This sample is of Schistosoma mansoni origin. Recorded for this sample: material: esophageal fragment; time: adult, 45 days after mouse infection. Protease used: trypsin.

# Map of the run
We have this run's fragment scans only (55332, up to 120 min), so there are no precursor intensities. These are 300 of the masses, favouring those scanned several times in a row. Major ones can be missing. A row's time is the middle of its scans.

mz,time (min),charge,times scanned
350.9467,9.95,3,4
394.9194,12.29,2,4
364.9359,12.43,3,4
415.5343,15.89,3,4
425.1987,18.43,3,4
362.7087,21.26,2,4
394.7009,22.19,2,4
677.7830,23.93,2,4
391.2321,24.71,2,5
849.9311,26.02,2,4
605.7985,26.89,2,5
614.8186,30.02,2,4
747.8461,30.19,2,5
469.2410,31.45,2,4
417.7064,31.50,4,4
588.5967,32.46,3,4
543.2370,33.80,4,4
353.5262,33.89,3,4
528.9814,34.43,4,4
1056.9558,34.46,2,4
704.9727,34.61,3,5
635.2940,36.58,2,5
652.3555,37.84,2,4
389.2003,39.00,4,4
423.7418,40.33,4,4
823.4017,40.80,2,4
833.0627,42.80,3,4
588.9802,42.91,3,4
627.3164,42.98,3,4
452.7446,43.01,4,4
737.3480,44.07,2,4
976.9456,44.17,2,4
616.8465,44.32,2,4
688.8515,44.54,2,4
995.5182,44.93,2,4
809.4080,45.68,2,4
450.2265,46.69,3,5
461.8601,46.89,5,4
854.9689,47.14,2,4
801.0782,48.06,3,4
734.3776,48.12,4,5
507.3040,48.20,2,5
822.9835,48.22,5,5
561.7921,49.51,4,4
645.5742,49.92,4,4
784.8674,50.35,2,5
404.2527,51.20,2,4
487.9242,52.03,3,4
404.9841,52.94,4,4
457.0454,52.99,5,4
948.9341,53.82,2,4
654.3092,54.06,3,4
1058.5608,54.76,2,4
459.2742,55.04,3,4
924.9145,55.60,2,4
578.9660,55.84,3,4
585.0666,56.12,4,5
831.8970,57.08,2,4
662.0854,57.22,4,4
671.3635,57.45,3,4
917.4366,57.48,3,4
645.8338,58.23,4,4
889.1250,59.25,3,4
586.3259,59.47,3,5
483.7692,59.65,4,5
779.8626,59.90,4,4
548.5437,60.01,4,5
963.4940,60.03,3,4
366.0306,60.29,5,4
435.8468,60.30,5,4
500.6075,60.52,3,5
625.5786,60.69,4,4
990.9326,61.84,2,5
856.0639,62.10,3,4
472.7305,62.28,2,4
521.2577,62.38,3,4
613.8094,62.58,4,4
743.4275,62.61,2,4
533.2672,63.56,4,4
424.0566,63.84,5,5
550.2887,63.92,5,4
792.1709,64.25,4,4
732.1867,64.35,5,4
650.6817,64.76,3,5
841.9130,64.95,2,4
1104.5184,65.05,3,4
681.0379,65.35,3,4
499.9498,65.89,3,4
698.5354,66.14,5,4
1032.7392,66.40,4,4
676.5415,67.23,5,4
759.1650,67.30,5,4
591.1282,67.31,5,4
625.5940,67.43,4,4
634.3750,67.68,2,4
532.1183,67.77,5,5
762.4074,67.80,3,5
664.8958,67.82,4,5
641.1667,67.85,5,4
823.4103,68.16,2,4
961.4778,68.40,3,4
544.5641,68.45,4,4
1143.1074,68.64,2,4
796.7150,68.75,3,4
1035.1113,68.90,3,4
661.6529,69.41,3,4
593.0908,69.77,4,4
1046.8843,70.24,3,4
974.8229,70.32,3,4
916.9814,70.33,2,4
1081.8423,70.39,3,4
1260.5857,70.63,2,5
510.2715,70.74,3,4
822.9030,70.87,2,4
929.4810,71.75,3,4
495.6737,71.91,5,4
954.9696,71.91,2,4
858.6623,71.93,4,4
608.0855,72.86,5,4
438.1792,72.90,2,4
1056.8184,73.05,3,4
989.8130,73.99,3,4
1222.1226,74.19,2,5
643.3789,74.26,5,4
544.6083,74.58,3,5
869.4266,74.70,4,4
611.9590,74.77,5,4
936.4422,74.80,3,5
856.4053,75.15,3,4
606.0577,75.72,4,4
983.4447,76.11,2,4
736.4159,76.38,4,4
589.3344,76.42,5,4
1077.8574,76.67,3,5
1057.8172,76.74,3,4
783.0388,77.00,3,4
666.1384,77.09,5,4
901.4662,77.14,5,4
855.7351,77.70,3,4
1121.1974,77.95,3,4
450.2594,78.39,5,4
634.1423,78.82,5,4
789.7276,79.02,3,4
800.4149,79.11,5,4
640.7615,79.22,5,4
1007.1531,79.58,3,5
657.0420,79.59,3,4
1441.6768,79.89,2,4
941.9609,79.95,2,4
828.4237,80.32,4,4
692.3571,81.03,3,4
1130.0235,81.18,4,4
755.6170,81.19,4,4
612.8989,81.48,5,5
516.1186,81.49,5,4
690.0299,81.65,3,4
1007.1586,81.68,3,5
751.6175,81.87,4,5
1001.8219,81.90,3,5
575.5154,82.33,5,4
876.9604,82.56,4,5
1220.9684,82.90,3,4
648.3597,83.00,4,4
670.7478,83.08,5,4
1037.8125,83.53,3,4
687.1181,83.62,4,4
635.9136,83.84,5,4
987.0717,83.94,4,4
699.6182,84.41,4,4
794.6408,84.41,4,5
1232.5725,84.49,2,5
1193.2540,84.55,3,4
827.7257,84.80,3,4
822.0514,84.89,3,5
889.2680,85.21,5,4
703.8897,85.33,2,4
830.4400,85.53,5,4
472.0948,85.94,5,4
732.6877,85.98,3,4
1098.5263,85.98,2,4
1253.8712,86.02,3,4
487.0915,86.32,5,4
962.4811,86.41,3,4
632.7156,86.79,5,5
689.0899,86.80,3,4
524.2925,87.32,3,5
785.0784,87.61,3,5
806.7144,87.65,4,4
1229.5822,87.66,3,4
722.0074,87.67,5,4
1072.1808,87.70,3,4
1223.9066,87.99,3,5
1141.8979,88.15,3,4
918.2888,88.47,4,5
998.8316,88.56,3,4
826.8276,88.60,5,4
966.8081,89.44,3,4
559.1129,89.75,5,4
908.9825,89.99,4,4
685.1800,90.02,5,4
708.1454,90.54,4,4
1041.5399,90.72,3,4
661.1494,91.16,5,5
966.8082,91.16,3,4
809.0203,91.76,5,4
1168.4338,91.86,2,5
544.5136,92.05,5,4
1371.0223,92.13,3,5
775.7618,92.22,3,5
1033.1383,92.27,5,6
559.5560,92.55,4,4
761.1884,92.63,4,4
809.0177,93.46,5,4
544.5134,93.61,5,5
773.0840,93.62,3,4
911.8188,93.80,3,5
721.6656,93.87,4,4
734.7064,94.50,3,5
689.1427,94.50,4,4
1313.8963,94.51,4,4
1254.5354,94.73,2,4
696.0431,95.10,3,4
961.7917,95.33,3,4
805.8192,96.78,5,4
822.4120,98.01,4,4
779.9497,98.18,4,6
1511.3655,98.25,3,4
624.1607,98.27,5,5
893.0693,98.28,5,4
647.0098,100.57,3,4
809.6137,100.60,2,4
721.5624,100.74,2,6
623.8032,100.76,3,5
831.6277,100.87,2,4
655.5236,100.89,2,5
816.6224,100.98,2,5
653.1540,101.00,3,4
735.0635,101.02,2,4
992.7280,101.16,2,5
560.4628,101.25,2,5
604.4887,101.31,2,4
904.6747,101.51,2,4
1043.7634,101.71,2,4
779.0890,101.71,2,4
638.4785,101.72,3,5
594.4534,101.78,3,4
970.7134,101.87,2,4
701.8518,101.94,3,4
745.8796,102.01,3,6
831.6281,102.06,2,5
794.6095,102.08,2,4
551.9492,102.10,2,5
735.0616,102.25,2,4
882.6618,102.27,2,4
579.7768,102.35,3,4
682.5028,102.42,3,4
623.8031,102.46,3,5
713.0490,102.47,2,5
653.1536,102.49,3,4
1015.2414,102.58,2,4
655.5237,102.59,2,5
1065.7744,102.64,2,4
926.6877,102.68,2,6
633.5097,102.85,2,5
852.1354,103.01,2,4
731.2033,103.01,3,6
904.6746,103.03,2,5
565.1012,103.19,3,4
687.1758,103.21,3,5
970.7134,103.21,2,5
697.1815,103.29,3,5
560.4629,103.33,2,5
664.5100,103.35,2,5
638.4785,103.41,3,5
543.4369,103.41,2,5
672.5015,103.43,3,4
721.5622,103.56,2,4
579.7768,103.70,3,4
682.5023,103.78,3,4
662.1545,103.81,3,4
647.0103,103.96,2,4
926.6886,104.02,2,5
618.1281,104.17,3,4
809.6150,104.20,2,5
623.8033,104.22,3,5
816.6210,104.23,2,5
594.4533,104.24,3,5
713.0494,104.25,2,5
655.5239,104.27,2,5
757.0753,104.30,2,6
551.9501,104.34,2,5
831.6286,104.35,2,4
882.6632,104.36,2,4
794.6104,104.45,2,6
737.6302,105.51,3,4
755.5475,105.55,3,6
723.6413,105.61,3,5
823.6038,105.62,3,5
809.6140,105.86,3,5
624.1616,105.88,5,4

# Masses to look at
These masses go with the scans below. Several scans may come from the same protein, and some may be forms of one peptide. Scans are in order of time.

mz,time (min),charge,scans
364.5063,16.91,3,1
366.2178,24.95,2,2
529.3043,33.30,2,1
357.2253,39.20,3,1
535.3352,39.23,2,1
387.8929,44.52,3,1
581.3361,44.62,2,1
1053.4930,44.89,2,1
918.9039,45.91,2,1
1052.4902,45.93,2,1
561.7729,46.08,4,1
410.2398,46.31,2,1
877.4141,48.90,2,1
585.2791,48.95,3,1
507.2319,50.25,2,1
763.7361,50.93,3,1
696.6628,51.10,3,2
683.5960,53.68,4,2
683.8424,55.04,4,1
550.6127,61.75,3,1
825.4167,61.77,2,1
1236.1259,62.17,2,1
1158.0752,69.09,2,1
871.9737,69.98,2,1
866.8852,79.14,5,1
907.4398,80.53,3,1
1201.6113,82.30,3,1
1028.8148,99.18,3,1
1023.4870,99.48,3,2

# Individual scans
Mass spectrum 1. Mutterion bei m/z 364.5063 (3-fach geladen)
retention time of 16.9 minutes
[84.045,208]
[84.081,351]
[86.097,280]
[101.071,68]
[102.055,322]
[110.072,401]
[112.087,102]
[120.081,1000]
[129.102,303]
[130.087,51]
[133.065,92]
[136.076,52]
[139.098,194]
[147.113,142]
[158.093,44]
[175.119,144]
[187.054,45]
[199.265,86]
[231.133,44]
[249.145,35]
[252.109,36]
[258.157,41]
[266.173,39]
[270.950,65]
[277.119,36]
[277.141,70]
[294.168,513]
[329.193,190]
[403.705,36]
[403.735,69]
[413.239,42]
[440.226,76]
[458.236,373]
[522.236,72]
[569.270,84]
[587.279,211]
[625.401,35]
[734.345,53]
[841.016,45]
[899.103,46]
Identified fragments:
  175.12 y1
  522.24 y4
  294.17 b2
  158.09 y1-NH3
  258.16 y2-CH4SO
  329.19 y3-CH4SO
  458.24 y4-CH4SO
  587.28 y5-CH4SO
  734.35 y6-CH4SO
  277.14 b2-NH3
  266.17 a2
  413.24 a3
  84.05 imm E-H2O
  102.06 imm E
  110.07 imm H
  112.09 imm R-NH3
  120.08 imm F
Sequence: RHFEEAM[+15.9949]R
Match confidence: probable, 90%
Other contenders: none close
Protein: vesicle-fusing ATPase (G4M0P7)

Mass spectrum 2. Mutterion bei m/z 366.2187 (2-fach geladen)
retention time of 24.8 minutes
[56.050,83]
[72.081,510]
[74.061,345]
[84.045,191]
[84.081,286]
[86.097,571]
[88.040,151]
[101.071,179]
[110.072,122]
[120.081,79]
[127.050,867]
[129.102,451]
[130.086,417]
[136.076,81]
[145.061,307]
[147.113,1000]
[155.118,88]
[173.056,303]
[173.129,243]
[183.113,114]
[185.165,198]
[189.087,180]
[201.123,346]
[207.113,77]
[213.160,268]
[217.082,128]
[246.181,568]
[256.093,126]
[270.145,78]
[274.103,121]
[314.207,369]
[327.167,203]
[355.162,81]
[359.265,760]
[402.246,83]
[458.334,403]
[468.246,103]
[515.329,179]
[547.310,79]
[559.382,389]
Identified fragments:
  147.11 y1
  246.18 y2
  359.27 y3
  458.33 y4
  559.38 y5
  173.06 b2
  274.10 b3
  129.10 y1-H2O
  130.09 y1-NH3
  256.09 b3-H2O
  355.16 b4-H2O
  468.25 b5-H2O
  145.06 a2
  173.13 internal-TV-CO
  183.11 internal-TV-H2O
  185.17 internal-VL-CO
  189.09 internal-DT-CO
  201.12 internal-TV
  213.16 internal-VL
  217.08 internal-DT
  314.21 internal-TVL
  72.08 imm V
  74.06 imm T
  84.08 imm K-NH3
  86.10 imm L/I
  88.04 imm D
Sequence: GDTVLVK
Match confidence: secure, 99%
Other contenders: none close
Protein: vesicle-fusing ATPase (G4M0P7)

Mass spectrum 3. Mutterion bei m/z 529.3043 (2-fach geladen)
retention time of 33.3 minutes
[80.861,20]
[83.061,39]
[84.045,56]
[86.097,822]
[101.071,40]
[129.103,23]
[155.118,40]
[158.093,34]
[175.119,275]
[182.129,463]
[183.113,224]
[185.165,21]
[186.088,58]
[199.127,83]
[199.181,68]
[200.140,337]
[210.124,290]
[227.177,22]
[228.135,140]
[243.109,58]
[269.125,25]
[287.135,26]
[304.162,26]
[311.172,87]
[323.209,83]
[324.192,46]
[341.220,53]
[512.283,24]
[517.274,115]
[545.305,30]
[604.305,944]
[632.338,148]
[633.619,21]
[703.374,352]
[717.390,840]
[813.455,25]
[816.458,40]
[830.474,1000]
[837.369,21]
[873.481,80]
Identified fragments:
  175.12 y1
  304.16 y2
  517.27 y4
  604.31 y5
  717.39 y6
  830.47 y7
  228.14 b2
  341.22 b3
  158.09 y1-NH3
  287.14 y2-NH3
  813.46 y7-NH3
  210.12 b2-H2O
  323.21 b3-H2O
  324.19 b3-NH3
  101.07 a1
  200.14 a2
  199.18 internal-II-CO
  227.18 internal-II
  84.05 imm E-H2O
  86.10 imm L/I
Sequence: QVIISNVER
Match confidence: secure, 99%
Other contenders: none close
Protein: Putative cop-coated vesicle membrane protein P24 (Emp24/gp25l family) (G4V867)
Likely interfering peptide: ANGLASQLER, 2+, precursor 529.78. Ions: b2 186.09, b3 243.11, y4 545.31, y5 632.34, y6 703.37, y7 816.46, y8 873.48

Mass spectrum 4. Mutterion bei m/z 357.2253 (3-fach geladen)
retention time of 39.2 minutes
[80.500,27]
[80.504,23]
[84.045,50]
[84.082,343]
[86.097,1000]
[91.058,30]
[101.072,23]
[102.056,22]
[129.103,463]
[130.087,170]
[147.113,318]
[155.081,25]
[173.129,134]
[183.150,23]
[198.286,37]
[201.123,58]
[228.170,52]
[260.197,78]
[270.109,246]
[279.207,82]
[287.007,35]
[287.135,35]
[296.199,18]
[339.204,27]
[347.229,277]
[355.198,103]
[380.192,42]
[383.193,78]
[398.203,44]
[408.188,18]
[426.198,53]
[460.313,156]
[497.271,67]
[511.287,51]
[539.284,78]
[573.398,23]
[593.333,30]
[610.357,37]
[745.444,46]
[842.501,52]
Identified fragments:
  147.11 y1
  260.20 y2
  347.23 y3
  460.31 y4
  573.40 y5
  745.44 y7
  842.50 y8
  228.17 b2
  497.27 b5
  610.36 b6
  129.10 y1-H2O
  130.09 y1-NH3
  593.33 b6-NH3
  155.08 internal-PG
  173.13 internal-IS-CO
  201.12 internal-IS
  270.11 internal-PGD
  383.19 internal-PGDI
  398.20 internal-KPGD
  84.08 imm K-NH3
  86.10 imm L/I
Sequence: VKPGDIISIK
Match confidence: secure, 99%
Other contenders: none close
Protein: vesicle-fusing ATPase (G4M0P7)

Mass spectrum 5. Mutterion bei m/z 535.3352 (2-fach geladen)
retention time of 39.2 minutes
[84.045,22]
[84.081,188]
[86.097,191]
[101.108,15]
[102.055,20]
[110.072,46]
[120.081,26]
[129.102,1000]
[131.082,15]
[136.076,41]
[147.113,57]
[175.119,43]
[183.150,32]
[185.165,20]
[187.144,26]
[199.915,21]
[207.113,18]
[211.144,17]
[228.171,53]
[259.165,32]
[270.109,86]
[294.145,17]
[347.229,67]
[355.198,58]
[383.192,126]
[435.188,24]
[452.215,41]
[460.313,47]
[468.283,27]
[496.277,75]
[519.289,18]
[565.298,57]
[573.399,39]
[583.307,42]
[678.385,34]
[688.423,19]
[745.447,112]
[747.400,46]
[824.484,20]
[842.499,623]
The same neutral mass as scan 4, in a different charge state and at about the same time. Shared peaks include scan 4's b2, y1, y3, y4, y5, y7 and y8.
Identified fragments:
  147.11 y1
  347.23 y3
  460.31 y4
  573.40 y5
  688.42 y6
  745.45 y7
  842.50 y8
  228.17 b2
  129.10 y1-H2O
  824.48 y8-H2O
  211.14 b2-NH3
  270.11 internal-PGD
  383.19 internal-PGDI
  496.28 internal-PGDII
  583.31 internal-PGDIIS
  84.08 imm K-NH3
  86.10 imm L/I
  101.11 imm K
Sequence: VKPGDIISIK
Match confidence: secure, 99%
Other contenders: none close
Protein: vesicle-fusing ATPase (G4M0P7)

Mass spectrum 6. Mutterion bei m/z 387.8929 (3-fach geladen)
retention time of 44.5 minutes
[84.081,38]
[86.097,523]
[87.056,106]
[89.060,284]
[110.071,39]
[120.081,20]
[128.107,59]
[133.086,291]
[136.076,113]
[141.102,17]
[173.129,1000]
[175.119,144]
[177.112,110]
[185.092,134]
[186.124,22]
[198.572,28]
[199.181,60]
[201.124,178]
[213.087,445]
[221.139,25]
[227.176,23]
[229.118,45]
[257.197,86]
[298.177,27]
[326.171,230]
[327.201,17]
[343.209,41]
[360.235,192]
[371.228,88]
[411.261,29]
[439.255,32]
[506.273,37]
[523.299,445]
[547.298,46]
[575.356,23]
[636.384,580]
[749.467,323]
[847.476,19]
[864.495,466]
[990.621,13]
Identified fragments:
  175.12 y1
  360.24 y3
  523.30 y4
  636.38 y5
  749.47 y6
  864.50 y7
  201.12 b2
  298.18 b3
  343.21 y3-NH3
  506.27 y4-NH3
  847.48 y7-NH3
  173.13 a2
  185.09 internal-PD-CO
  186.12 internal-GK
  199.18 internal-IL-CO
  213.09 internal-PD
  227.18 internal-IL
  229.12 internal-DI
  326.17 internal-LPD
  439.26 internal-LPDI
  84.08 imm K-NH3
  86.10 imm L/I
  136.08 imm Y
Sequence: SLPDILYGKR
Match confidence: secure, 99%
Other contenders: none close
Protein: vesicle-fusing ATPase (G4M0P7)

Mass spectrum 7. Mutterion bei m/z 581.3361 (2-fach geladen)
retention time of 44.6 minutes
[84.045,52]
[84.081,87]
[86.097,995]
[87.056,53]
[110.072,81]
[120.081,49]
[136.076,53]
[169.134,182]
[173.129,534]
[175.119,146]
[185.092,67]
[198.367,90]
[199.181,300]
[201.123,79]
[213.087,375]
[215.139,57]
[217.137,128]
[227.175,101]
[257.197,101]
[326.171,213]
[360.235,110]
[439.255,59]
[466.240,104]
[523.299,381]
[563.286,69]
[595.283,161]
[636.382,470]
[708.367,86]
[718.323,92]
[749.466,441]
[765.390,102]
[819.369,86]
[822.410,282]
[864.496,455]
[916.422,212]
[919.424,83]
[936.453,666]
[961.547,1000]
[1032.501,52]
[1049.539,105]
The same neutral mass as scan 6, in a different charge state and at about the same time. The peaks in common include that scan's b2, y1, y3, y4, y5, y6 and y7.
Identified fragments:
  175.12 y1
  360.24 y3
  523.30 y4
  636.38 y5
  749.47 y6
  864.50 y7
  961.55 y8
  201.12 b2
  173.13 a2
  185.09 internal-PD-CO
  213.09 internal-PD
  326.17 internal-LPD
  439.26 internal-LPDI
  84.08 imm K-NH3
  86.10 imm L/I
  136.08 imm Y
Sequence: SLPDILYGKR
Match confidence: secure, 99%
Other contenders: none close
Protein: vesicle-fusing ATPase (G4M0P7)
Likely interfering peptide: ILNGGIESGFR, 2+, precursor 581.82. Ions: b2 227.18, y4 466.24, y5 595.28, y6 708.37, y7 765.39, y8 822.41, y9 936.45, y10 1049.54

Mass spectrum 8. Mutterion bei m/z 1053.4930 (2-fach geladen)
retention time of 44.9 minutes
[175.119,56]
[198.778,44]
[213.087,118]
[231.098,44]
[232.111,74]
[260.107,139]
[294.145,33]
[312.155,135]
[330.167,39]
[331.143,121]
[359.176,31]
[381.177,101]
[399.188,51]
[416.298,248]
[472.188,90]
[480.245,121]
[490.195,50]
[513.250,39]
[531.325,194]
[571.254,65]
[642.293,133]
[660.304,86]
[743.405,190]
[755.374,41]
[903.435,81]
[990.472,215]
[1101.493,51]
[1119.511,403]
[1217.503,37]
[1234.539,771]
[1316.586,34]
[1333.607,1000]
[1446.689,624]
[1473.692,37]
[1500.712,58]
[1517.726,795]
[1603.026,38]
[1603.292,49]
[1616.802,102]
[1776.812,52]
Identified fragments:
  175.12 y1
  416.30 y3
  531.33 y4
  743.41 y6
  903.44 y7
  990.47 y8
  1119.51 y9
  1234.54 y10
  1333.61 y11
  1446.69 y12
  1517.73 y13
  1616.80 y14
  1776.81 y15
  231.10 b2
  330.17 b3
  490.20 b4
  660.30 b6
  1101.49 y9-H2O
  1217.50 y10-NH3
  1316.59 y11-NH3
  1500.71 y13-NH3
  213.09 b2-H2O
  312.16 b3-H2O
  472.19 b4-H2O
  571.25 b5-H2O
  642.29 b6-H2O
  755.37 b7-H2O
  232.11 internal-VC[+57.0215]-CO
  260.11 internal-VC[+57.0215]
  331.14 internal-C[+57.0215]VA
  359.18 internal-VC[+57.0215]V
Sequence: ETVC[+57.0215]VAIVDESC[+57.0215]PDDKIR
Match confidence: secure, 99%
Other contenders: none close
Protein: vesicle-fusing ATPase (G4M0P7)

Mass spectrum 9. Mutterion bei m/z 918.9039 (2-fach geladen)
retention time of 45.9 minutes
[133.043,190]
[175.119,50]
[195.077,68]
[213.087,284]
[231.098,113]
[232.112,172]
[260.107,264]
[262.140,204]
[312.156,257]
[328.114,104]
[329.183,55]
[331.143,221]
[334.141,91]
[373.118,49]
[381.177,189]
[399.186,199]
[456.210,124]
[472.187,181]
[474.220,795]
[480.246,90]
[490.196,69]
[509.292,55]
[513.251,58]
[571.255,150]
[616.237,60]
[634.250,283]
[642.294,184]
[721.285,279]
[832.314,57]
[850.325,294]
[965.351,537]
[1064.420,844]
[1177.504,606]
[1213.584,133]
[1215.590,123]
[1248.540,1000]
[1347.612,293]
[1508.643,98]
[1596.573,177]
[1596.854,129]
Compared with scan 8, this peptide measures about 269.18 Da lighter. Shared peaks include that scan's b2 and b4. Moved by the same mass: scan 8's y4 to 262.14 (y2 here), y6 to 474.22 (y4 here), y7 to 634.25 (y5 here), y8 to 721.29 (y6 here), y9 to 850.33 (y7 here).
Identified fragments:
  262.14 y2
  474.22 y4
  634.25 y5
  721.29 y6
  850.33 y7
  965.35 y8
  1064.42 y9
  1177.50 y10
  1248.54 y11
  1347.61 y12
  231.10 b2
  490.20 b4
  456.21 y4-H2O
  616.24 y5-H2O
  832.31 y7-H2O
  213.09 b2-H2O
  312.16 b3-H2O
  472.19 b4-H2O
  571.26 b5-H2O
  642.29 b6-H2O
  232.11 internal-VC[+57.0215]-CO
  260.11 internal-VC[+57.0215]
  328.11 internal-PDD
  331.14 internal-C[+57.0215]VA
  373.12 internal-C[+57.0215]PD
  133.04 imm C(cam)
Sequence: ETVC[+57.0215]VAIVDESC[+57.0215]PDDK
Match confidence: secure, 99%
Other contenders: none close
Protein: vesicle-fusing ATPase (G4M0P7)

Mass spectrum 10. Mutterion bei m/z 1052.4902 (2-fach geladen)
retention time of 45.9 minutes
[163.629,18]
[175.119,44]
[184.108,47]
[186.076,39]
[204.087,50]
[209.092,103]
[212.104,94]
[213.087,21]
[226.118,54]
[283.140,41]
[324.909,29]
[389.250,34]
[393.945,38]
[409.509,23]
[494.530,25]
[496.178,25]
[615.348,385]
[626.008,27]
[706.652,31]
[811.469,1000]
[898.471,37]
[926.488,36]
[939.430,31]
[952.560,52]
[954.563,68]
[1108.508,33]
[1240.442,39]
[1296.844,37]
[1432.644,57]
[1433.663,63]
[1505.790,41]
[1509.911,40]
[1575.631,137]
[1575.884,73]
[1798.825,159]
Identified fragments:
  175.12 y1
  389.25 y3
  615.35 y5
  811.47 y7
  926.49 y8
  1432.64 y12
  226.12 b2-NH3
  184.11 internal-PN-CO
  212.10 internal-PN
  213.09 internal-DP
  283.14 internal-PNA
Sequence: NKPNAM[+15.9949]EDDFDPVPEITR
Match confidence: probable, 90%
Other contenders: none close
Protein: vesicle-fusing ATPase (G4M0P7)

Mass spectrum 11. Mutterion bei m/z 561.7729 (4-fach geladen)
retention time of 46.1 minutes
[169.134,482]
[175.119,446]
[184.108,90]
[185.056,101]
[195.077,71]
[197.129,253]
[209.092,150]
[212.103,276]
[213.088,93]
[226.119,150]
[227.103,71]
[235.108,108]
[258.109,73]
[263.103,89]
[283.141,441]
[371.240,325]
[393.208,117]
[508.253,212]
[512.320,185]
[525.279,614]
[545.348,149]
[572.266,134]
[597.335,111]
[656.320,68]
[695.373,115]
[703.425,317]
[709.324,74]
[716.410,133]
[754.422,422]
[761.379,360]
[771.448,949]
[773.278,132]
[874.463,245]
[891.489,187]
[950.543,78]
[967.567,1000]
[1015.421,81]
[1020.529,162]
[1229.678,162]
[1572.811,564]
Identified fragments:
  175.12 y1
  545.35 y4
  771.45 y6
  967.57 y8
  1229.68 y10
  525.28 b5
  656.32 b6
  1015.42 b9
  754.42 y6-NH3
  950.54 y8-NH3
  226.12 b2-NH3
  508.25 b5-NH3
  169.13 internal-PV-CO
  184.11 internal-PN-CO
  197.13 internal-PV
  209.09 internal-PE-H2O
  212.10 internal-PN
  213.09 internal-DP
  227.10 internal-PE
  235.11 internal-DF-CO
  263.10 internal-DF
  283.14 internal-PNA
  371.24 internal-ITR
  597.34 internal-PEITR
Sequence: NKPNAMEDDFDPVPEITRR
Match confidence: probable, 90%
Other contenders: none close
Protein: vesicle-fusing ATPase (G4M0P7)

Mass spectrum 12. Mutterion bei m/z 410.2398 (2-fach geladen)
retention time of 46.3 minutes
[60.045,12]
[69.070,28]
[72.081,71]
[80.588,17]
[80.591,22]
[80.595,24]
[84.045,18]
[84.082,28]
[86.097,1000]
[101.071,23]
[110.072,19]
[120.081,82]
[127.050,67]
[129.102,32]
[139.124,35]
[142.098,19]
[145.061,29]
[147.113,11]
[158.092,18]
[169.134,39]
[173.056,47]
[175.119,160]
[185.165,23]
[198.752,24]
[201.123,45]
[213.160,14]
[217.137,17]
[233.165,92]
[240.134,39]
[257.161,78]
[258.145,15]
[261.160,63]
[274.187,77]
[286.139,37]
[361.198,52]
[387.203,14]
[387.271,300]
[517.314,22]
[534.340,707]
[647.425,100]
Identified fragments:
  175.12 y1
  274.19 y2
  387.27 y3
  534.34 y4
  647.43 y5
  173.06 b2
  286.14 b3
  158.09 y1-NH3
  257.16 y2-NH3
  517.31 y4-NH3
  145.06 a2
  258.15 a3
  185.17 internal-IV-CO
  213.16 internal-IV
  233.17 internal-IF-CO
  261.16 internal-IF
  72.08 imm V
  86.10 imm L/I
  120.08 imm F
Sequence: GDIFIVR
Match confidence: secure, 99%
Other contenders: none close
Protein: vesicle-fusing ATPase (G4M0P7)

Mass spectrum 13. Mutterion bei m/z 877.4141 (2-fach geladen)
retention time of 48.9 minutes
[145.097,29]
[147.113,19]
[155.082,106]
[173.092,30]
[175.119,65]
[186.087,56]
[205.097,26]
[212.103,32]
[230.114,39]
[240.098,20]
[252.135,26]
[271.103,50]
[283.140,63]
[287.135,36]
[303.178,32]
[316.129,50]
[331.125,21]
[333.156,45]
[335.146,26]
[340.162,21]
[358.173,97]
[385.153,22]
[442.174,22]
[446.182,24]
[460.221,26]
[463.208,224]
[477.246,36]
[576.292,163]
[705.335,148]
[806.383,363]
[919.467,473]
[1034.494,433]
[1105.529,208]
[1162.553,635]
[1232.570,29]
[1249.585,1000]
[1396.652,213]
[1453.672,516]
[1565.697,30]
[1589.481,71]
Identified fragments:
  175.12 y1
  303.18 y2
  463.21 y3
  576.29 y4
  705.34 y5
  806.38 y6
  919.47 y7
  1034.49 y8
  1105.53 y9
  1162.55 y10
  1249.59 y11
  1396.65 y12
  1453.67 y13
  173.09 b2
  358.17 b4
  446.18 y3-NH3
  155.08 b2-H2O
  283.14 b3-H2O
  340.16 b4-H2O
  145.10 a2
  186.09 internal-QG
  205.10 internal-GF
  212.10 internal-TQ-H2O
  230.11 internal-TQ
  287.14 internal-TQG
  331.13 internal-SGAD
  333.16 internal-QGF
Sequence: ATQGFSGADLTEIC[+57.0215]QR
Match confidence: secure, 99%
Other contenders: none close
Protein: vesicle-fusing ATPase (G4M0P7)

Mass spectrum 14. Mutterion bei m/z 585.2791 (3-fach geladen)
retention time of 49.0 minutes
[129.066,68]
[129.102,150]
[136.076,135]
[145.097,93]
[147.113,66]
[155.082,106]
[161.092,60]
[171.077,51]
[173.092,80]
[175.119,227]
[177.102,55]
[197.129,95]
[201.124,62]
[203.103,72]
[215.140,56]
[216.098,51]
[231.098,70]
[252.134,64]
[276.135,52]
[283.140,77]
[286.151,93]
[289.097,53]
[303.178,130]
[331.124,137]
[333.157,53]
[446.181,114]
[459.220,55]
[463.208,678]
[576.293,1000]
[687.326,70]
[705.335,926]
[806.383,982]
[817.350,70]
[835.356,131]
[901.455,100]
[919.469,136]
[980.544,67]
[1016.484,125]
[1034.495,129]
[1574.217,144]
Same neutral mass as scan 13, at another charge and at about the same time. Recurring here: scan 13's y1, y2, y3, y4, y5, y6, y7 and y8.
Identified fragments:
  175.12 y1
  303.18 y2
  463.21 y3
  576.29 y4
  705.34 y5
  806.38 y6
  919.47 y7
  1034.50 y8
  173.09 b2
  835.36 b9
  286.15 y2-NH3
  446.18 y3-NH3
  687.33 y5-H2O
  901.46 y7-H2O
  1016.48 y8-H2O
  155.08 b2-H2O
  283.14 b3-H2O
  817.35 b9-H2O
  145.10 a2
  129.07 internal-GA
  197.13 internal-LT-H2O
  203.10 internal-TE-CO
  215.14 internal-LT
  216.10 internal-SGA
  231.10 internal-TE
  289.10 internal-C[+57.0215]Q
  331.12 internal-SGAD
  333.16 internal-QGF
Sequence: ATQGFSGADLTEIC[+57.0215]QR
Match confidence: secure, 99%
Other contenders: none close
Protein: vesicle-fusing ATPase (G4M0P7)

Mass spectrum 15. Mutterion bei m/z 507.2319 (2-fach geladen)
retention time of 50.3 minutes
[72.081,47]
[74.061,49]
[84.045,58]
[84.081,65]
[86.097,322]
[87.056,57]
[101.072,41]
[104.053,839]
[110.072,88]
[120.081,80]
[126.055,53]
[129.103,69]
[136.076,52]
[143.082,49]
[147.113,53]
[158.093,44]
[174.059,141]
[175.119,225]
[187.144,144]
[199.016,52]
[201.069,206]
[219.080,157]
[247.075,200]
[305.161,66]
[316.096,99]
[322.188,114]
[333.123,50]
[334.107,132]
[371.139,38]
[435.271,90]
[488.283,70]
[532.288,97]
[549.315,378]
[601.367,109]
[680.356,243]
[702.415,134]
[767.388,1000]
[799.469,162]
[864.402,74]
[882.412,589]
Identified fragments:
  175.12 y1
  322.19 y2
  435.27 y3
  549.32 y4
  680.36 y5
  767.39 y6
  882.41 y7
  247.08 b2
  334.11 b3
  158.09 y1-NH3
  305.16 y2-NH3
  532.29 y4-NH3
  864.40 y7-H2O
  316.10 b3-H2O
  219.08 a2
  333.12 internal-SMN
  86.10 imm L/I
  87.06 imm N
  104.05 imm M
  120.08 imm F
Sequence: MDSMNLFR
Match confidence: secure, 99%
Other contenders: none close
Protein: vesicle-fusing ATPase (G4M0P7)

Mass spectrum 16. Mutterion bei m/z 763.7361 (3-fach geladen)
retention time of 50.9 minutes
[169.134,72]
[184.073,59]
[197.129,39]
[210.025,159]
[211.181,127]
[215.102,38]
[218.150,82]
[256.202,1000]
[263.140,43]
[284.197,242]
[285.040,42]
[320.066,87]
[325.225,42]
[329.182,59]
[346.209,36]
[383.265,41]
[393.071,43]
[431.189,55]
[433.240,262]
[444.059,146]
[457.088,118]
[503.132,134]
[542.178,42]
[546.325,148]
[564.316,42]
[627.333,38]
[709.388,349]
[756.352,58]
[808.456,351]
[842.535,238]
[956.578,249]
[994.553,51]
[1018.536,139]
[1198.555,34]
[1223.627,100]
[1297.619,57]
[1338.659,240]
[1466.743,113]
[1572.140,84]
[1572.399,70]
Identified fragments:
  218.15 y2
  346.21 y3
  433.24 y4
  546.33 y5
  709.39 y6
  808.46 y7
  994.55 y9
  1223.63 y11
  1338.66 y12
  1466.74 y13
  284.20 b2
  383.27 b3
  627.33 b5
  329.18 y3-NH3
  256.20 a2
  169.13 internal-PV-CO
  197.13 internal-PV
  215.10 internal-VD
  263.14 internal-VY
  325.23 internal-PVK
Sequence: [+57.0215]-LIVDEPVKDDNSVVYLSQAK
Match confidence: favoured, 70%
Other contenders: none close
Protein: vesicle-fusing ATPase (G4M0P7), if the peptide is right

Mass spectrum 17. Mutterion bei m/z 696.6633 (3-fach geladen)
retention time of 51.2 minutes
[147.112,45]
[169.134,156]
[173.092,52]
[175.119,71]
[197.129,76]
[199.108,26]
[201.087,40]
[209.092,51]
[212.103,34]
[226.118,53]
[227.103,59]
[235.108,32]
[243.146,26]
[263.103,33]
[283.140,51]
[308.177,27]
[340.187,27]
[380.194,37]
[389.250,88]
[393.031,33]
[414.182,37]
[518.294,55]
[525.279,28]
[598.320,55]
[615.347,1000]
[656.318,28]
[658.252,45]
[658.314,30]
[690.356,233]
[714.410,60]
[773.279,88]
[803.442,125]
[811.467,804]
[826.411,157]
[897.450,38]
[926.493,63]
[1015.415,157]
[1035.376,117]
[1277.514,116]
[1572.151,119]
Relative to scan 10, this peptide measures about 16.00 Da lighter. The peaks in common include that scan's y1, y3, y5, y7 and y8.
Identified fragments:
  175.12 y1
  389.25 y3
  518.29 y4
  615.35 y5
  308.18 y5²⁺
  714.41 y6
  811.47 y7
  926.49 y8
  243.15 b2
  525.28 b5
  656.32 b6
  1015.42 b9
  1277.51 b11
  598.32 y5-NH3
  226.12 b2-NH3
  169.13 internal-PV-CO
  197.13 internal-PV
  199.11 internal-PE-CO
  209.09 internal-PE-H2O
  212.10 internal-PN
  227.10 internal-PE
  235.11 internal-DF-CO
  263.10 internal-DF
  283.14 internal-PNA
  340.19 internal-PEI
  414.18 internal-PNAM
  658.25 internal-PNAMED
Sequence: NKPNAMEDDFDPVPEITR
Match confidence: secure, 99%
Other contenders: none close
Protein: vesicle-fusing ATPase (G4M0P7)
Likely interfering peptide: HELPVNLVGASAAPAYNYAK, 3+, precursor 695.70. Ions: y1 147.11, b3 380.19, b6 690.36, b7 803.44, y7 826.41, y8 897.45

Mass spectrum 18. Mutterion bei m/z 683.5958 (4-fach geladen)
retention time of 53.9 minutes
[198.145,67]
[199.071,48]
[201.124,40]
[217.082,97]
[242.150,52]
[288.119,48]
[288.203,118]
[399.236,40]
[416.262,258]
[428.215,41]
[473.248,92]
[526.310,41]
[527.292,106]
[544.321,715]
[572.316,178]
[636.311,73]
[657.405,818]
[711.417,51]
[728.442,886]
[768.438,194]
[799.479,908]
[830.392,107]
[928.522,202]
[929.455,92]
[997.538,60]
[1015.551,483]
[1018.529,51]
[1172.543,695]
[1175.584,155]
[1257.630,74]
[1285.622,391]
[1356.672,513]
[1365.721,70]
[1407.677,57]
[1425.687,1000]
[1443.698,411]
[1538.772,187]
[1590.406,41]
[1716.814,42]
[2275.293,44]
Identified fragments:
  288.20 y2
  416.26 y3
  544.32 y4
  657.41 y5
  728.44 y6
  799.48 y7
  928.52 y8
  1015.55 y9
  1175.58 y10
  428.22 b4
  636.31 b6
  830.39 b8
  929.46 b9
  1172.54 b12
  1285.62 b13
  1356.67 b14
  1443.70 b15
  1716.81 b17
  399.24 y3-NH3
  526.31 y4-H2O
  527.29 y4-NH3
  711.42 y6-NH3
  997.54 y9-H2O
  1425.69 b15-H2O
  1538.77 b16-H2O
  1257.63 a13
  199.07 internal-SE-H2O
  201.12 internal-SL
  217.08 internal-SE
  242.15 internal-LQ
  288.12 internal-SEA
Sequence: IANEAHGHVGADLASLC[+57.0215]SEAALQQIR
Match confidence: secure, 99%
Other contenders: none close
Protein: vesicle-fusing ATPase (G4M0P7)

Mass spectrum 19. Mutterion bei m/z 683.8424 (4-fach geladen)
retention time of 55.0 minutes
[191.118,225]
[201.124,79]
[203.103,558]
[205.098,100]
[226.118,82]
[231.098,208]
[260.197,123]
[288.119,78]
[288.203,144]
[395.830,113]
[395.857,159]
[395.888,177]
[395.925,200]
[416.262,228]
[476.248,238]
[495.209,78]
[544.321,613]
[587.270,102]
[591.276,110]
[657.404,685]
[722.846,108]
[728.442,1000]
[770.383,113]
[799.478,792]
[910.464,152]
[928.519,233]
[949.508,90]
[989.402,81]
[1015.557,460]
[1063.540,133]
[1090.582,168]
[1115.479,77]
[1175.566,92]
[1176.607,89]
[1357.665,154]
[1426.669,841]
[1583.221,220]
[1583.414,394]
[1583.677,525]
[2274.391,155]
Against scan 18, this peptide measures about 0.99 Da heavier. Recurring here: scan 18's y2, y3, y4, y5, y6, y7, y8 and y9.
Identified fragments:
  288.20 y2
  416.26 y3
  544.32 y4
  657.40 y5
  728.44 y6
  799.48 y7
  928.52 y8
  1015.56 y9
  587.27 b12²⁺
  722.85 b15²⁺
  1426.67 b15-H2O
  770.38 b16-H2O²⁺
  201.12 internal-SL
  288.12 internal-SEA
Sequence: IAN[+0.9840]EAHGHVGADLASLC[+57.0215]SEAALQQIR
Match confidence: favoured, 75%
Other contenders: none close
Protein: vesicle-fusing ATPase (G4M0P7), if the peptide is right

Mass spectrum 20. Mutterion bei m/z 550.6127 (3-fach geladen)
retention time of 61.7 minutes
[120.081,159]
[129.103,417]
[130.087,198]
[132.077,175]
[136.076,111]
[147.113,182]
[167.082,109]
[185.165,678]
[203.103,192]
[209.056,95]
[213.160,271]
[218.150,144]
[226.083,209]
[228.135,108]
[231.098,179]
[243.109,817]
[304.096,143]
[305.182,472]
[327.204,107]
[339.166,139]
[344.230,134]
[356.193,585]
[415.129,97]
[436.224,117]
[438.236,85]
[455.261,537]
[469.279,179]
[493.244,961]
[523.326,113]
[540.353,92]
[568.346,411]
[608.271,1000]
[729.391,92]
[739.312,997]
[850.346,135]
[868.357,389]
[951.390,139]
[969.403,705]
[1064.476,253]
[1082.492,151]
Identified fragments:
  147.11 y1
  218.15 y2
  305.18 y3
  436.22 y4
  493.24 y5
  608.27 y6
  739.31 y7
  868.36 y8
  969.40 y9
  1082.49 y10
  213.16 b2
  327.20 b3
  455.26 b4
  568.35 b5
  129.10 y1-H2O
  130.09 y1-NH3
  850.35 y8-H2O
  951.39 y9-H2O
  1064.48 y10-H2O
  438.24 b4-NH3
  185.17 a2
  540.35 a5
  203.10 internal-TE-CO
  228.14 internal-IN
  231.10 internal-TE
  243.11 internal-NQ
  304.10 internal-MDG
  356.19 internal-INQ
  469.28 internal-INQL
Sequence: VINQLLTEMDGMSAK
Match confidence: secure, 99%
Other contenders: none close
Protein: vesicle-fusing ATPase (G4M0P7)

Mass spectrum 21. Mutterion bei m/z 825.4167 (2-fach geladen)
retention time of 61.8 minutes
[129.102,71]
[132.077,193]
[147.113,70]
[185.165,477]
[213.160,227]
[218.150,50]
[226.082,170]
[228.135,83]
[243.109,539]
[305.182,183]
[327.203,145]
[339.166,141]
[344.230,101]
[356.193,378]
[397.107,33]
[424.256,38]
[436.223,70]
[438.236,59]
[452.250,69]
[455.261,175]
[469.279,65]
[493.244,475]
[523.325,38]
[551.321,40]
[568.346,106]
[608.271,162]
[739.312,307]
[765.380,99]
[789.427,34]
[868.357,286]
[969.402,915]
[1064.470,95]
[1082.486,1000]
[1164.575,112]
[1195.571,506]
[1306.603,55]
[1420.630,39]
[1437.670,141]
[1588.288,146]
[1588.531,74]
Same neutral mass as scan 20, in a different charge state and at about the same time. Shared peaks include that scan's y3, y4, y5, y6, y7, y8, y9 and y10.
Identified fragments:
  147.11 y1
  218.15 y2
  305.18 y3
  436.22 y4
  493.24 y5
  608.27 y6
  739.31 y7
  868.36 y8
  969.40 y9
  1082.49 y10
  1195.57 y11
  1437.67 y13
  213.16 b2
  327.20 b3
  455.26 b4
  568.35 b5
  129.10 y1-H2O
  1064.47 y10-H2O
  1306.60 y12-NH3
  438.24 b4-NH3
  551.32 b5-NH3
  185.17 a2
  228.14 internal-IN
  243.11 internal-NQ
  356.19 internal-INQ
  469.28 internal-INQL
Sequence: VINQLLTEMDGMSAK
Match confidence: secure, 99%
Other contenders: none close
Protein: vesicle-fusing ATPase (G4M0P7)

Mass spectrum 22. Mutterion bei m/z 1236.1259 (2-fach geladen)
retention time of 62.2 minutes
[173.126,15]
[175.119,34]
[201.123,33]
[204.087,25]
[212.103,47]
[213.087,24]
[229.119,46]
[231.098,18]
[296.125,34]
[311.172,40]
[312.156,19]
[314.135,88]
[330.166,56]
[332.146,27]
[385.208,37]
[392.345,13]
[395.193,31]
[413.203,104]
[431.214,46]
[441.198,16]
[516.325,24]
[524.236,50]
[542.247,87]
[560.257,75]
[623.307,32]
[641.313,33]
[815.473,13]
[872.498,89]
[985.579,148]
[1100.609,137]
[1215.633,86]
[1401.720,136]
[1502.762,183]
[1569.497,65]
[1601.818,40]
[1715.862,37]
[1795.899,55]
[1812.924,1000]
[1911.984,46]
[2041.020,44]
Identified fragments:
  175.12 y1
  516.33 y4
  815.47 y7
  872.50 y8
  985.58 y9
  1100.61 y10
  1215.63 y11
  1401.72 y12
  1502.76 y13
  1601.82 y14
  1715.86 y15
  1812.92 y16
  1911.98 y17
  2041.02 y18
  231.10 b2
  332.15 b3
  431.21 b4
  560.26 b5
  1795.90 y16-NH3
  213.09 b2-H2O
  314.14 b3-H2O
  413.20 b4-H2O
  542.25 b5-H2O
  641.31 b6-H2O
  201.12 internal-TV
  212.10 internal-PN
  229.12 internal-VE
  311.17 internal-VPN
  312.16 internal-TVE-H2O
  330.17 internal-TVE
Sequence: ETTVEVPNVTWDDIGGLENVKR
Match confidence: secure, 99%
Other contenders: none close
Protein: vesicle-fusing ATPase (G4M0P7)

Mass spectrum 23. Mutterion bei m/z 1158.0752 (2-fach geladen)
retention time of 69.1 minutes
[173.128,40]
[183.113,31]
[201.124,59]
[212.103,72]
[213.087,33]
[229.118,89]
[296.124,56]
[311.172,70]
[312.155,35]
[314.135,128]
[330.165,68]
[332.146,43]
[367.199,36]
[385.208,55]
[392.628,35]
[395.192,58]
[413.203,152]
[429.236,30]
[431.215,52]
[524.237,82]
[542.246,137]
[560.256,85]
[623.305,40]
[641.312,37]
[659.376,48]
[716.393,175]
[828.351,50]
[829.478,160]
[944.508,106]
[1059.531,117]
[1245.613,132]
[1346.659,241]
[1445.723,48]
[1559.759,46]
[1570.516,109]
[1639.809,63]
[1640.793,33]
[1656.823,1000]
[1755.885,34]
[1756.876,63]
Relative to scan 22, this peptide measures about 156.10 Da lighter. Shared peaks include scan 22's b3, b4 and b5. Shifted by that mass: that scan's y7 to 659.38 (y6 here), y8 to 716.39 (y7 here), y9 to 829.48 (y8 here), y10 to 944.51 (y9 here), y11 to 1059.53 (y10 here).
Identified fragments:
  659.38 y6
  716.39 y7
  829.48 y8
  944.51 y9
  1059.53 y10
  1245.61 y11
  623.31 y11²⁺
  1346.66 y12
  1445.72 y13
  1559.76 y14
  1656.82 y15
  1755.89 y16
  332.15 b3
  431.22 b4
  560.26 b5
  1639.81 y15-NH3
  213.09 b2-H2O
  314.14 b3-H2O
  413.20 b4-H2O
  542.25 b5-H2O
  641.31 b6-H2O
  173.13 internal-TV-CO
  183.11 internal-TV-H2O
  201.12 internal-TV
  212.10 internal-PN
  229.12 internal-VE
  311.17 internal-VPN
  312.16 internal-TVE-H2O
  330.17 internal-TVE
  429.24 internal-TVEV
  1756.88 y16 isotope
Sequence: ETTVEVPNVTWDDIGGLENVK
Match confidence: secure, 99%
Other contenders: none close
Protein: vesicle-fusing ATPase (G4M0P7)

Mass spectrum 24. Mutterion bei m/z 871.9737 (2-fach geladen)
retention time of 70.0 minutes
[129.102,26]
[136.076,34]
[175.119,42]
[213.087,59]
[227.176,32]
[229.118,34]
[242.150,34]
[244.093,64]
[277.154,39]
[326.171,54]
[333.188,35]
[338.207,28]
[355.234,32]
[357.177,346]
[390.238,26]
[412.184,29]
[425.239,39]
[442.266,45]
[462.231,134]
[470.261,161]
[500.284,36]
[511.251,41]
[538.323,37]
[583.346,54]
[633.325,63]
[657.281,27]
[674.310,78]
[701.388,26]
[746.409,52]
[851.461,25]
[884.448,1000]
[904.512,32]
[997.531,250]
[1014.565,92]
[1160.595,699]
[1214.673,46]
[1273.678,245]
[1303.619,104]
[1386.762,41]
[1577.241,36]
Identified fragments:
  175.12 y1
  333.19 y3
  462.23 y4
  674.31 y6
  884.45 y8
  997.53 y9
  1160.60 y10
  1273.68 y11
  1386.76 y12
  229.12 b2
  357.18 b3
  470.26 b4
  583.35 b5
  746.41 b6
  657.28 y6-NH3
  442.27 a4
  213.09 internal-PD
  227.18 internal-LI
  242.15 internal-QL
  244.09 internal-DQ
  277.15 internal-IY
  326.17 internal-LPD
  355.23 internal-QLI
  390.24 internal-LIY
  136.08 imm Y
Sequence: LDQLIYIPLPDEASR
Match confidence: secure, 99%
Other contenders: none close
Protein: vesicle-fusing ATPase (G4M0P7)

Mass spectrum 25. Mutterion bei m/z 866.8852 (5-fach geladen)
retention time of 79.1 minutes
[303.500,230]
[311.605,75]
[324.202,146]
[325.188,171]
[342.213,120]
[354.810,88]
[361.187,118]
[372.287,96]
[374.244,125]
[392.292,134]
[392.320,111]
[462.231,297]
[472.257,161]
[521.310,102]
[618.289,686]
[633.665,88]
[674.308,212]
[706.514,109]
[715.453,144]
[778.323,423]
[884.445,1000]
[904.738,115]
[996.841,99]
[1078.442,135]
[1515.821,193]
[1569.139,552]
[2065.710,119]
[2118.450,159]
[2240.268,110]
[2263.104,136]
Compared with scan 24, this peptide measures about 2587.46 Da heavier. The peaks in common include scan 24's y4, y6 and y8.
Identified fragments:
  462.23 y4
  674.31 y6
  884.45 y8
  342.21 b3
  715.45 b6
  324.20 b3-H2O
  325.19 b3-NH3
  472.26 b4-NH3
  361.19 internal-NVF
  374.24 internal-FII
Sequence: KNVFIIGATNRPDIIDGAILRPGRLDQLIYIPLPDEASR
Match confidence: uncertain, 60%
Other contenders: none close
Protein: vesicle-fusing ATPase (G4M0P7), if the peptide is right

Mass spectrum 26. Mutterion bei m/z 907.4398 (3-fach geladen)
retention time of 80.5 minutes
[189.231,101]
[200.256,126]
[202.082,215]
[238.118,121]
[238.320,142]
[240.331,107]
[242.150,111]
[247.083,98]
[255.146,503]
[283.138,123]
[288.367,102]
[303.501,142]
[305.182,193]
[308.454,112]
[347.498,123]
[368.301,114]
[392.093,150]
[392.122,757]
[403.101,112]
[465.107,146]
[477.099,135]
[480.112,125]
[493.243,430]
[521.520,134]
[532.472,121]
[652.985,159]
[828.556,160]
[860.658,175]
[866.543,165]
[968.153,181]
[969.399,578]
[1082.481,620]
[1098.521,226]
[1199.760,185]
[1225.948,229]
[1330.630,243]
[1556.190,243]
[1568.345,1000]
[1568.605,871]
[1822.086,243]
Compared with scan 21, this peptide measures about 1070.48 Da heavier. Shared peaks include that scan's y3, y5, y9 and y10.
Identified fragments:
  305.18 y3
  493.24 y5
  969.40 y9
  1082.48 y10
  202.08 b3
  238.12 y5-H2O²⁺
  283.14 b4-H2O
Sequence: GGSVGDAGGAADRVINQLLTEMDGMSAK
Match confidence: uncertain, 60%
Other contenders: none close
Protein: vesicle-fusing ATPase (G4M0P7), if the peptide is right

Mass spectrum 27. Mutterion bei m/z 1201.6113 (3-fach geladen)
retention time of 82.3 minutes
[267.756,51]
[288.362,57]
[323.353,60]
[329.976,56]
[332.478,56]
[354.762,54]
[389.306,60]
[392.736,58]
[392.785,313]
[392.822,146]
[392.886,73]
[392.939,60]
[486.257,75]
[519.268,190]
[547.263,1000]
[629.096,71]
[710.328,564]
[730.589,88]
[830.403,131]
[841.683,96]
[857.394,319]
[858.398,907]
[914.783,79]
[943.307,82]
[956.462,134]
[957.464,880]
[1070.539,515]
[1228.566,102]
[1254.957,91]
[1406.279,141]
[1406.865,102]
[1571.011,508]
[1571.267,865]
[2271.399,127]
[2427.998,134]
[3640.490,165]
Identified fragments: -
Sequence: unknown

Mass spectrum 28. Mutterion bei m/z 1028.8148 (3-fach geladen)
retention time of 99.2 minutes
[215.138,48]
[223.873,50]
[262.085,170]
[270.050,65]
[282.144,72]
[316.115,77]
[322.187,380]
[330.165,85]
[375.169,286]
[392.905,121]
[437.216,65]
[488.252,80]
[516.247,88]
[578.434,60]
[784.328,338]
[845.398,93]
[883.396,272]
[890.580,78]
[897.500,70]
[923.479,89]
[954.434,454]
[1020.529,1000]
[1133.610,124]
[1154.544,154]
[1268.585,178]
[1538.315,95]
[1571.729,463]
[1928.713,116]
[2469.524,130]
Identified fragments:
  322.19 y2
  437.22 y3
  784.33 y6
  883.40 y7
  954.43 y8
  1154.54 y10
  1268.59 y11
  262.09 b2
  375.17 b3
  488.25 b4
  215.14 internal-TI
  316.12 internal-DAE
  330.17 internal-DTI
Sequence: M[+15.9949]NLIDLEDDTIDAEVLNSLAVTMDDFR
Match confidence: probable, 90%
Other contenders: none close
Protein: vesicle-fusing ATPase (G4M0P7)

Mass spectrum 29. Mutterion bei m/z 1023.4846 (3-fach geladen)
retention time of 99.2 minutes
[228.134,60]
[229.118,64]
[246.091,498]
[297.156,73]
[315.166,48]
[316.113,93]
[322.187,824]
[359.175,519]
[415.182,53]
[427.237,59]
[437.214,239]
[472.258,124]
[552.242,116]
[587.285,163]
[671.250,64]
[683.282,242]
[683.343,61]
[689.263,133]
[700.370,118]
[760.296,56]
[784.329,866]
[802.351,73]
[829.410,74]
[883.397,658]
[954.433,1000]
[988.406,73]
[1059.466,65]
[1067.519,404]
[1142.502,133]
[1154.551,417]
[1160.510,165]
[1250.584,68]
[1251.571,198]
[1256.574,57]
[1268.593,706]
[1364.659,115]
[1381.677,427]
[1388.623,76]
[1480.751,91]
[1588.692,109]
Against scan 28, the neutral mass is about 15.99 Da lighter. Recurring here: that scan's y2, y3, y6, y7, y8, y10 and y11. Shifted by that mass: that scan's b2 to 246.09, b3 to 359.18, b4 to 472.26.
Identified fragments:
  322.19 y2
  437.21 y3
  552.24 y4
  683.28 y5
  784.33 y6
  883.40 y7
  954.43 y8
  1067.52 y9
  1154.55 y10
  1268.59 y11
  1381.68 y12
  1480.75 y13
  246.09 b2
  359.18 b3
  472.26 b4
  587.29 b5
  700.37 b6
  829.41 b7
  1059.47 b9
  1160.51 b10
  1388.62 b12
  1588.69 b14
  1250.58 y11-H2O
  1251.57 y11-NH3
  1364.66 y12-NH3
  683.34 b6-NH3
  1142.50 b10-H2O
  1256.57 b11-NH3
  228.13 internal-NL
  229.12 internal-ID
  297.16 internal-LNS-H2O
  315.17 internal-LNS
  316.11 internal-DAE
  415.18 internal-DAEV
Sequence: MNLIDLEDDTIDAEVLNSLAVTMDDFR
Match confidence: secure, 99%
Other contenders: none close
Protein: vesicle-fusing ATPase (G4M0P7)

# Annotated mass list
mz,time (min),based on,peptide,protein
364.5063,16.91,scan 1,RHFEEAM[+15.9949]R,vesicle-fusing ATPase (G4M0P7)
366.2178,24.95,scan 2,GDTVLVK,vesicle-fusing ATPase (G4M0P7)
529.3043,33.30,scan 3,QVIISNVER,Putative cop-coated vesicle membrane protein P24 (Emp24/gp25l family) (G4V867)
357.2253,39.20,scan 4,VKPGDIISIK,vesicle-fusing ATPase (G4M0P7)
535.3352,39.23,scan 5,VKPGDIISIK,vesicle-fusing ATPase (G4M0P7)
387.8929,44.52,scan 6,SLPDILYGKR,vesicle-fusing ATPase (G4M0P7)
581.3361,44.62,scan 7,SLPDILYGKR,vesicle-fusing ATPase (G4M0P7)
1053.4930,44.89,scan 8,ETVC[+57.0215]VAIVDESC[+57.0215]PDDKIR,vesicle-fusing ATPase (G4M0P7)
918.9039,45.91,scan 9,ETVC[+57.0215]VAIVDESC[+57.0215]PDDK,vesicle-fusing ATPase (G4M0P7)
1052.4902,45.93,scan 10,NKPNAM[+15.9949]EDDFDPVPEITR,vesicle-fusing ATPase (G4M0P7)
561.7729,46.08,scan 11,NKPNAMEDDFDPVPEITRR,vesicle-fusing ATPase (G4M0P7)
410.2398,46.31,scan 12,GDIFIVR,vesicle-fusing ATPase (G4M0P7)
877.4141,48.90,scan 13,ATQGFSGADLTEIC[+57.0215]QR,vesicle-fusing ATPase (G4M0P7)
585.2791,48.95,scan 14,ATQGFSGADLTEIC[+57.0215]QR,vesicle-fusing ATPase (G4M0P7)
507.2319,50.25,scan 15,MDSMNLFR,vesicle-fusing ATPase (G4M0P7)
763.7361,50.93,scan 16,[+57.0215]-LIVDEPVKDDNSVVYLSQAK (uncertain),"vesicle-fusing ATPase (G4M0P7), if the peptide is right"
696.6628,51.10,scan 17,NKPNAMEDDFDPVPEITR,vesicle-fusing ATPase (G4M0P7)
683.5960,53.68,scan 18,IANEAHGHVGADLASLC[+57.0215]SEAALQQIR,vesicle-fusing ATPase (G4M0P7)
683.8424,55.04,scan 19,IAN[+0.9840]EAHGHVGADLASLC[+57.0215]SEAALQQIR (uncertain),"vesicle-fusing ATPase (G4M0P7), if the peptide is right"
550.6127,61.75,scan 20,VINQLLTEMDGMSAK,vesicle-fusing ATPase (G4M0P7)
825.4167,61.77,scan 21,VINQLLTEMDGMSAK,vesicle-fusing ATPase (G4M0P7)
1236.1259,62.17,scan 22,ETTVEVPNVTWDDIGGLENVKR,vesicle-fusing ATPase (G4M0P7)
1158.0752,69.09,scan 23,ETTVEVPNVTWDDIGGLENVK,vesicle-fusing ATPase (G4M0P7)
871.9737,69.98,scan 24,LDQLIYIPLPDEASR,vesicle-fusing ATPase (G4M0P7)
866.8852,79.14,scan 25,KNVFIIGATNRPDIIDGAILRPGRLDQLIYIPLPDEASR (uncertain),"vesicle-fusing ATPase (G4M0P7), if the peptide is right"
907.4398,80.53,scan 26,GGSVGDAGGAADRVINQLLTEMDGMSAK (uncertain),"vesicle-fusing ATPase (G4M0P7), if the peptide is right"
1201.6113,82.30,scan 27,unknown,-
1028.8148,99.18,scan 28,M[+15.9949]NLIDLEDDTIDAEVLNSLAVTMDDFR,vesicle-fusing ATPase (G4M0P7)
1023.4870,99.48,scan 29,MNLIDLEDDTIDAEVLNSLAVTMDDFR,vesicle-fusing ATPase (G4M0P7)

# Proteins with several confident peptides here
- Scans 1, 2, 4, 5, 6, 7, 8, 9, 10, 11, 12, 13, 14, 15, 17, 18, 20, 21, 22, 23, 24, 28 and 29: 17 peptides of vesicle-fusing ATPase (G4M0P7). These scans cover residues 43-57, 63-80, 91-110, 146-152, 396-421, 424-450, 463-484, 597-611, 636-650, 675-690 and 712-737 of its 803 residues. Scans 16, 19, 25 and 26 may belong here too.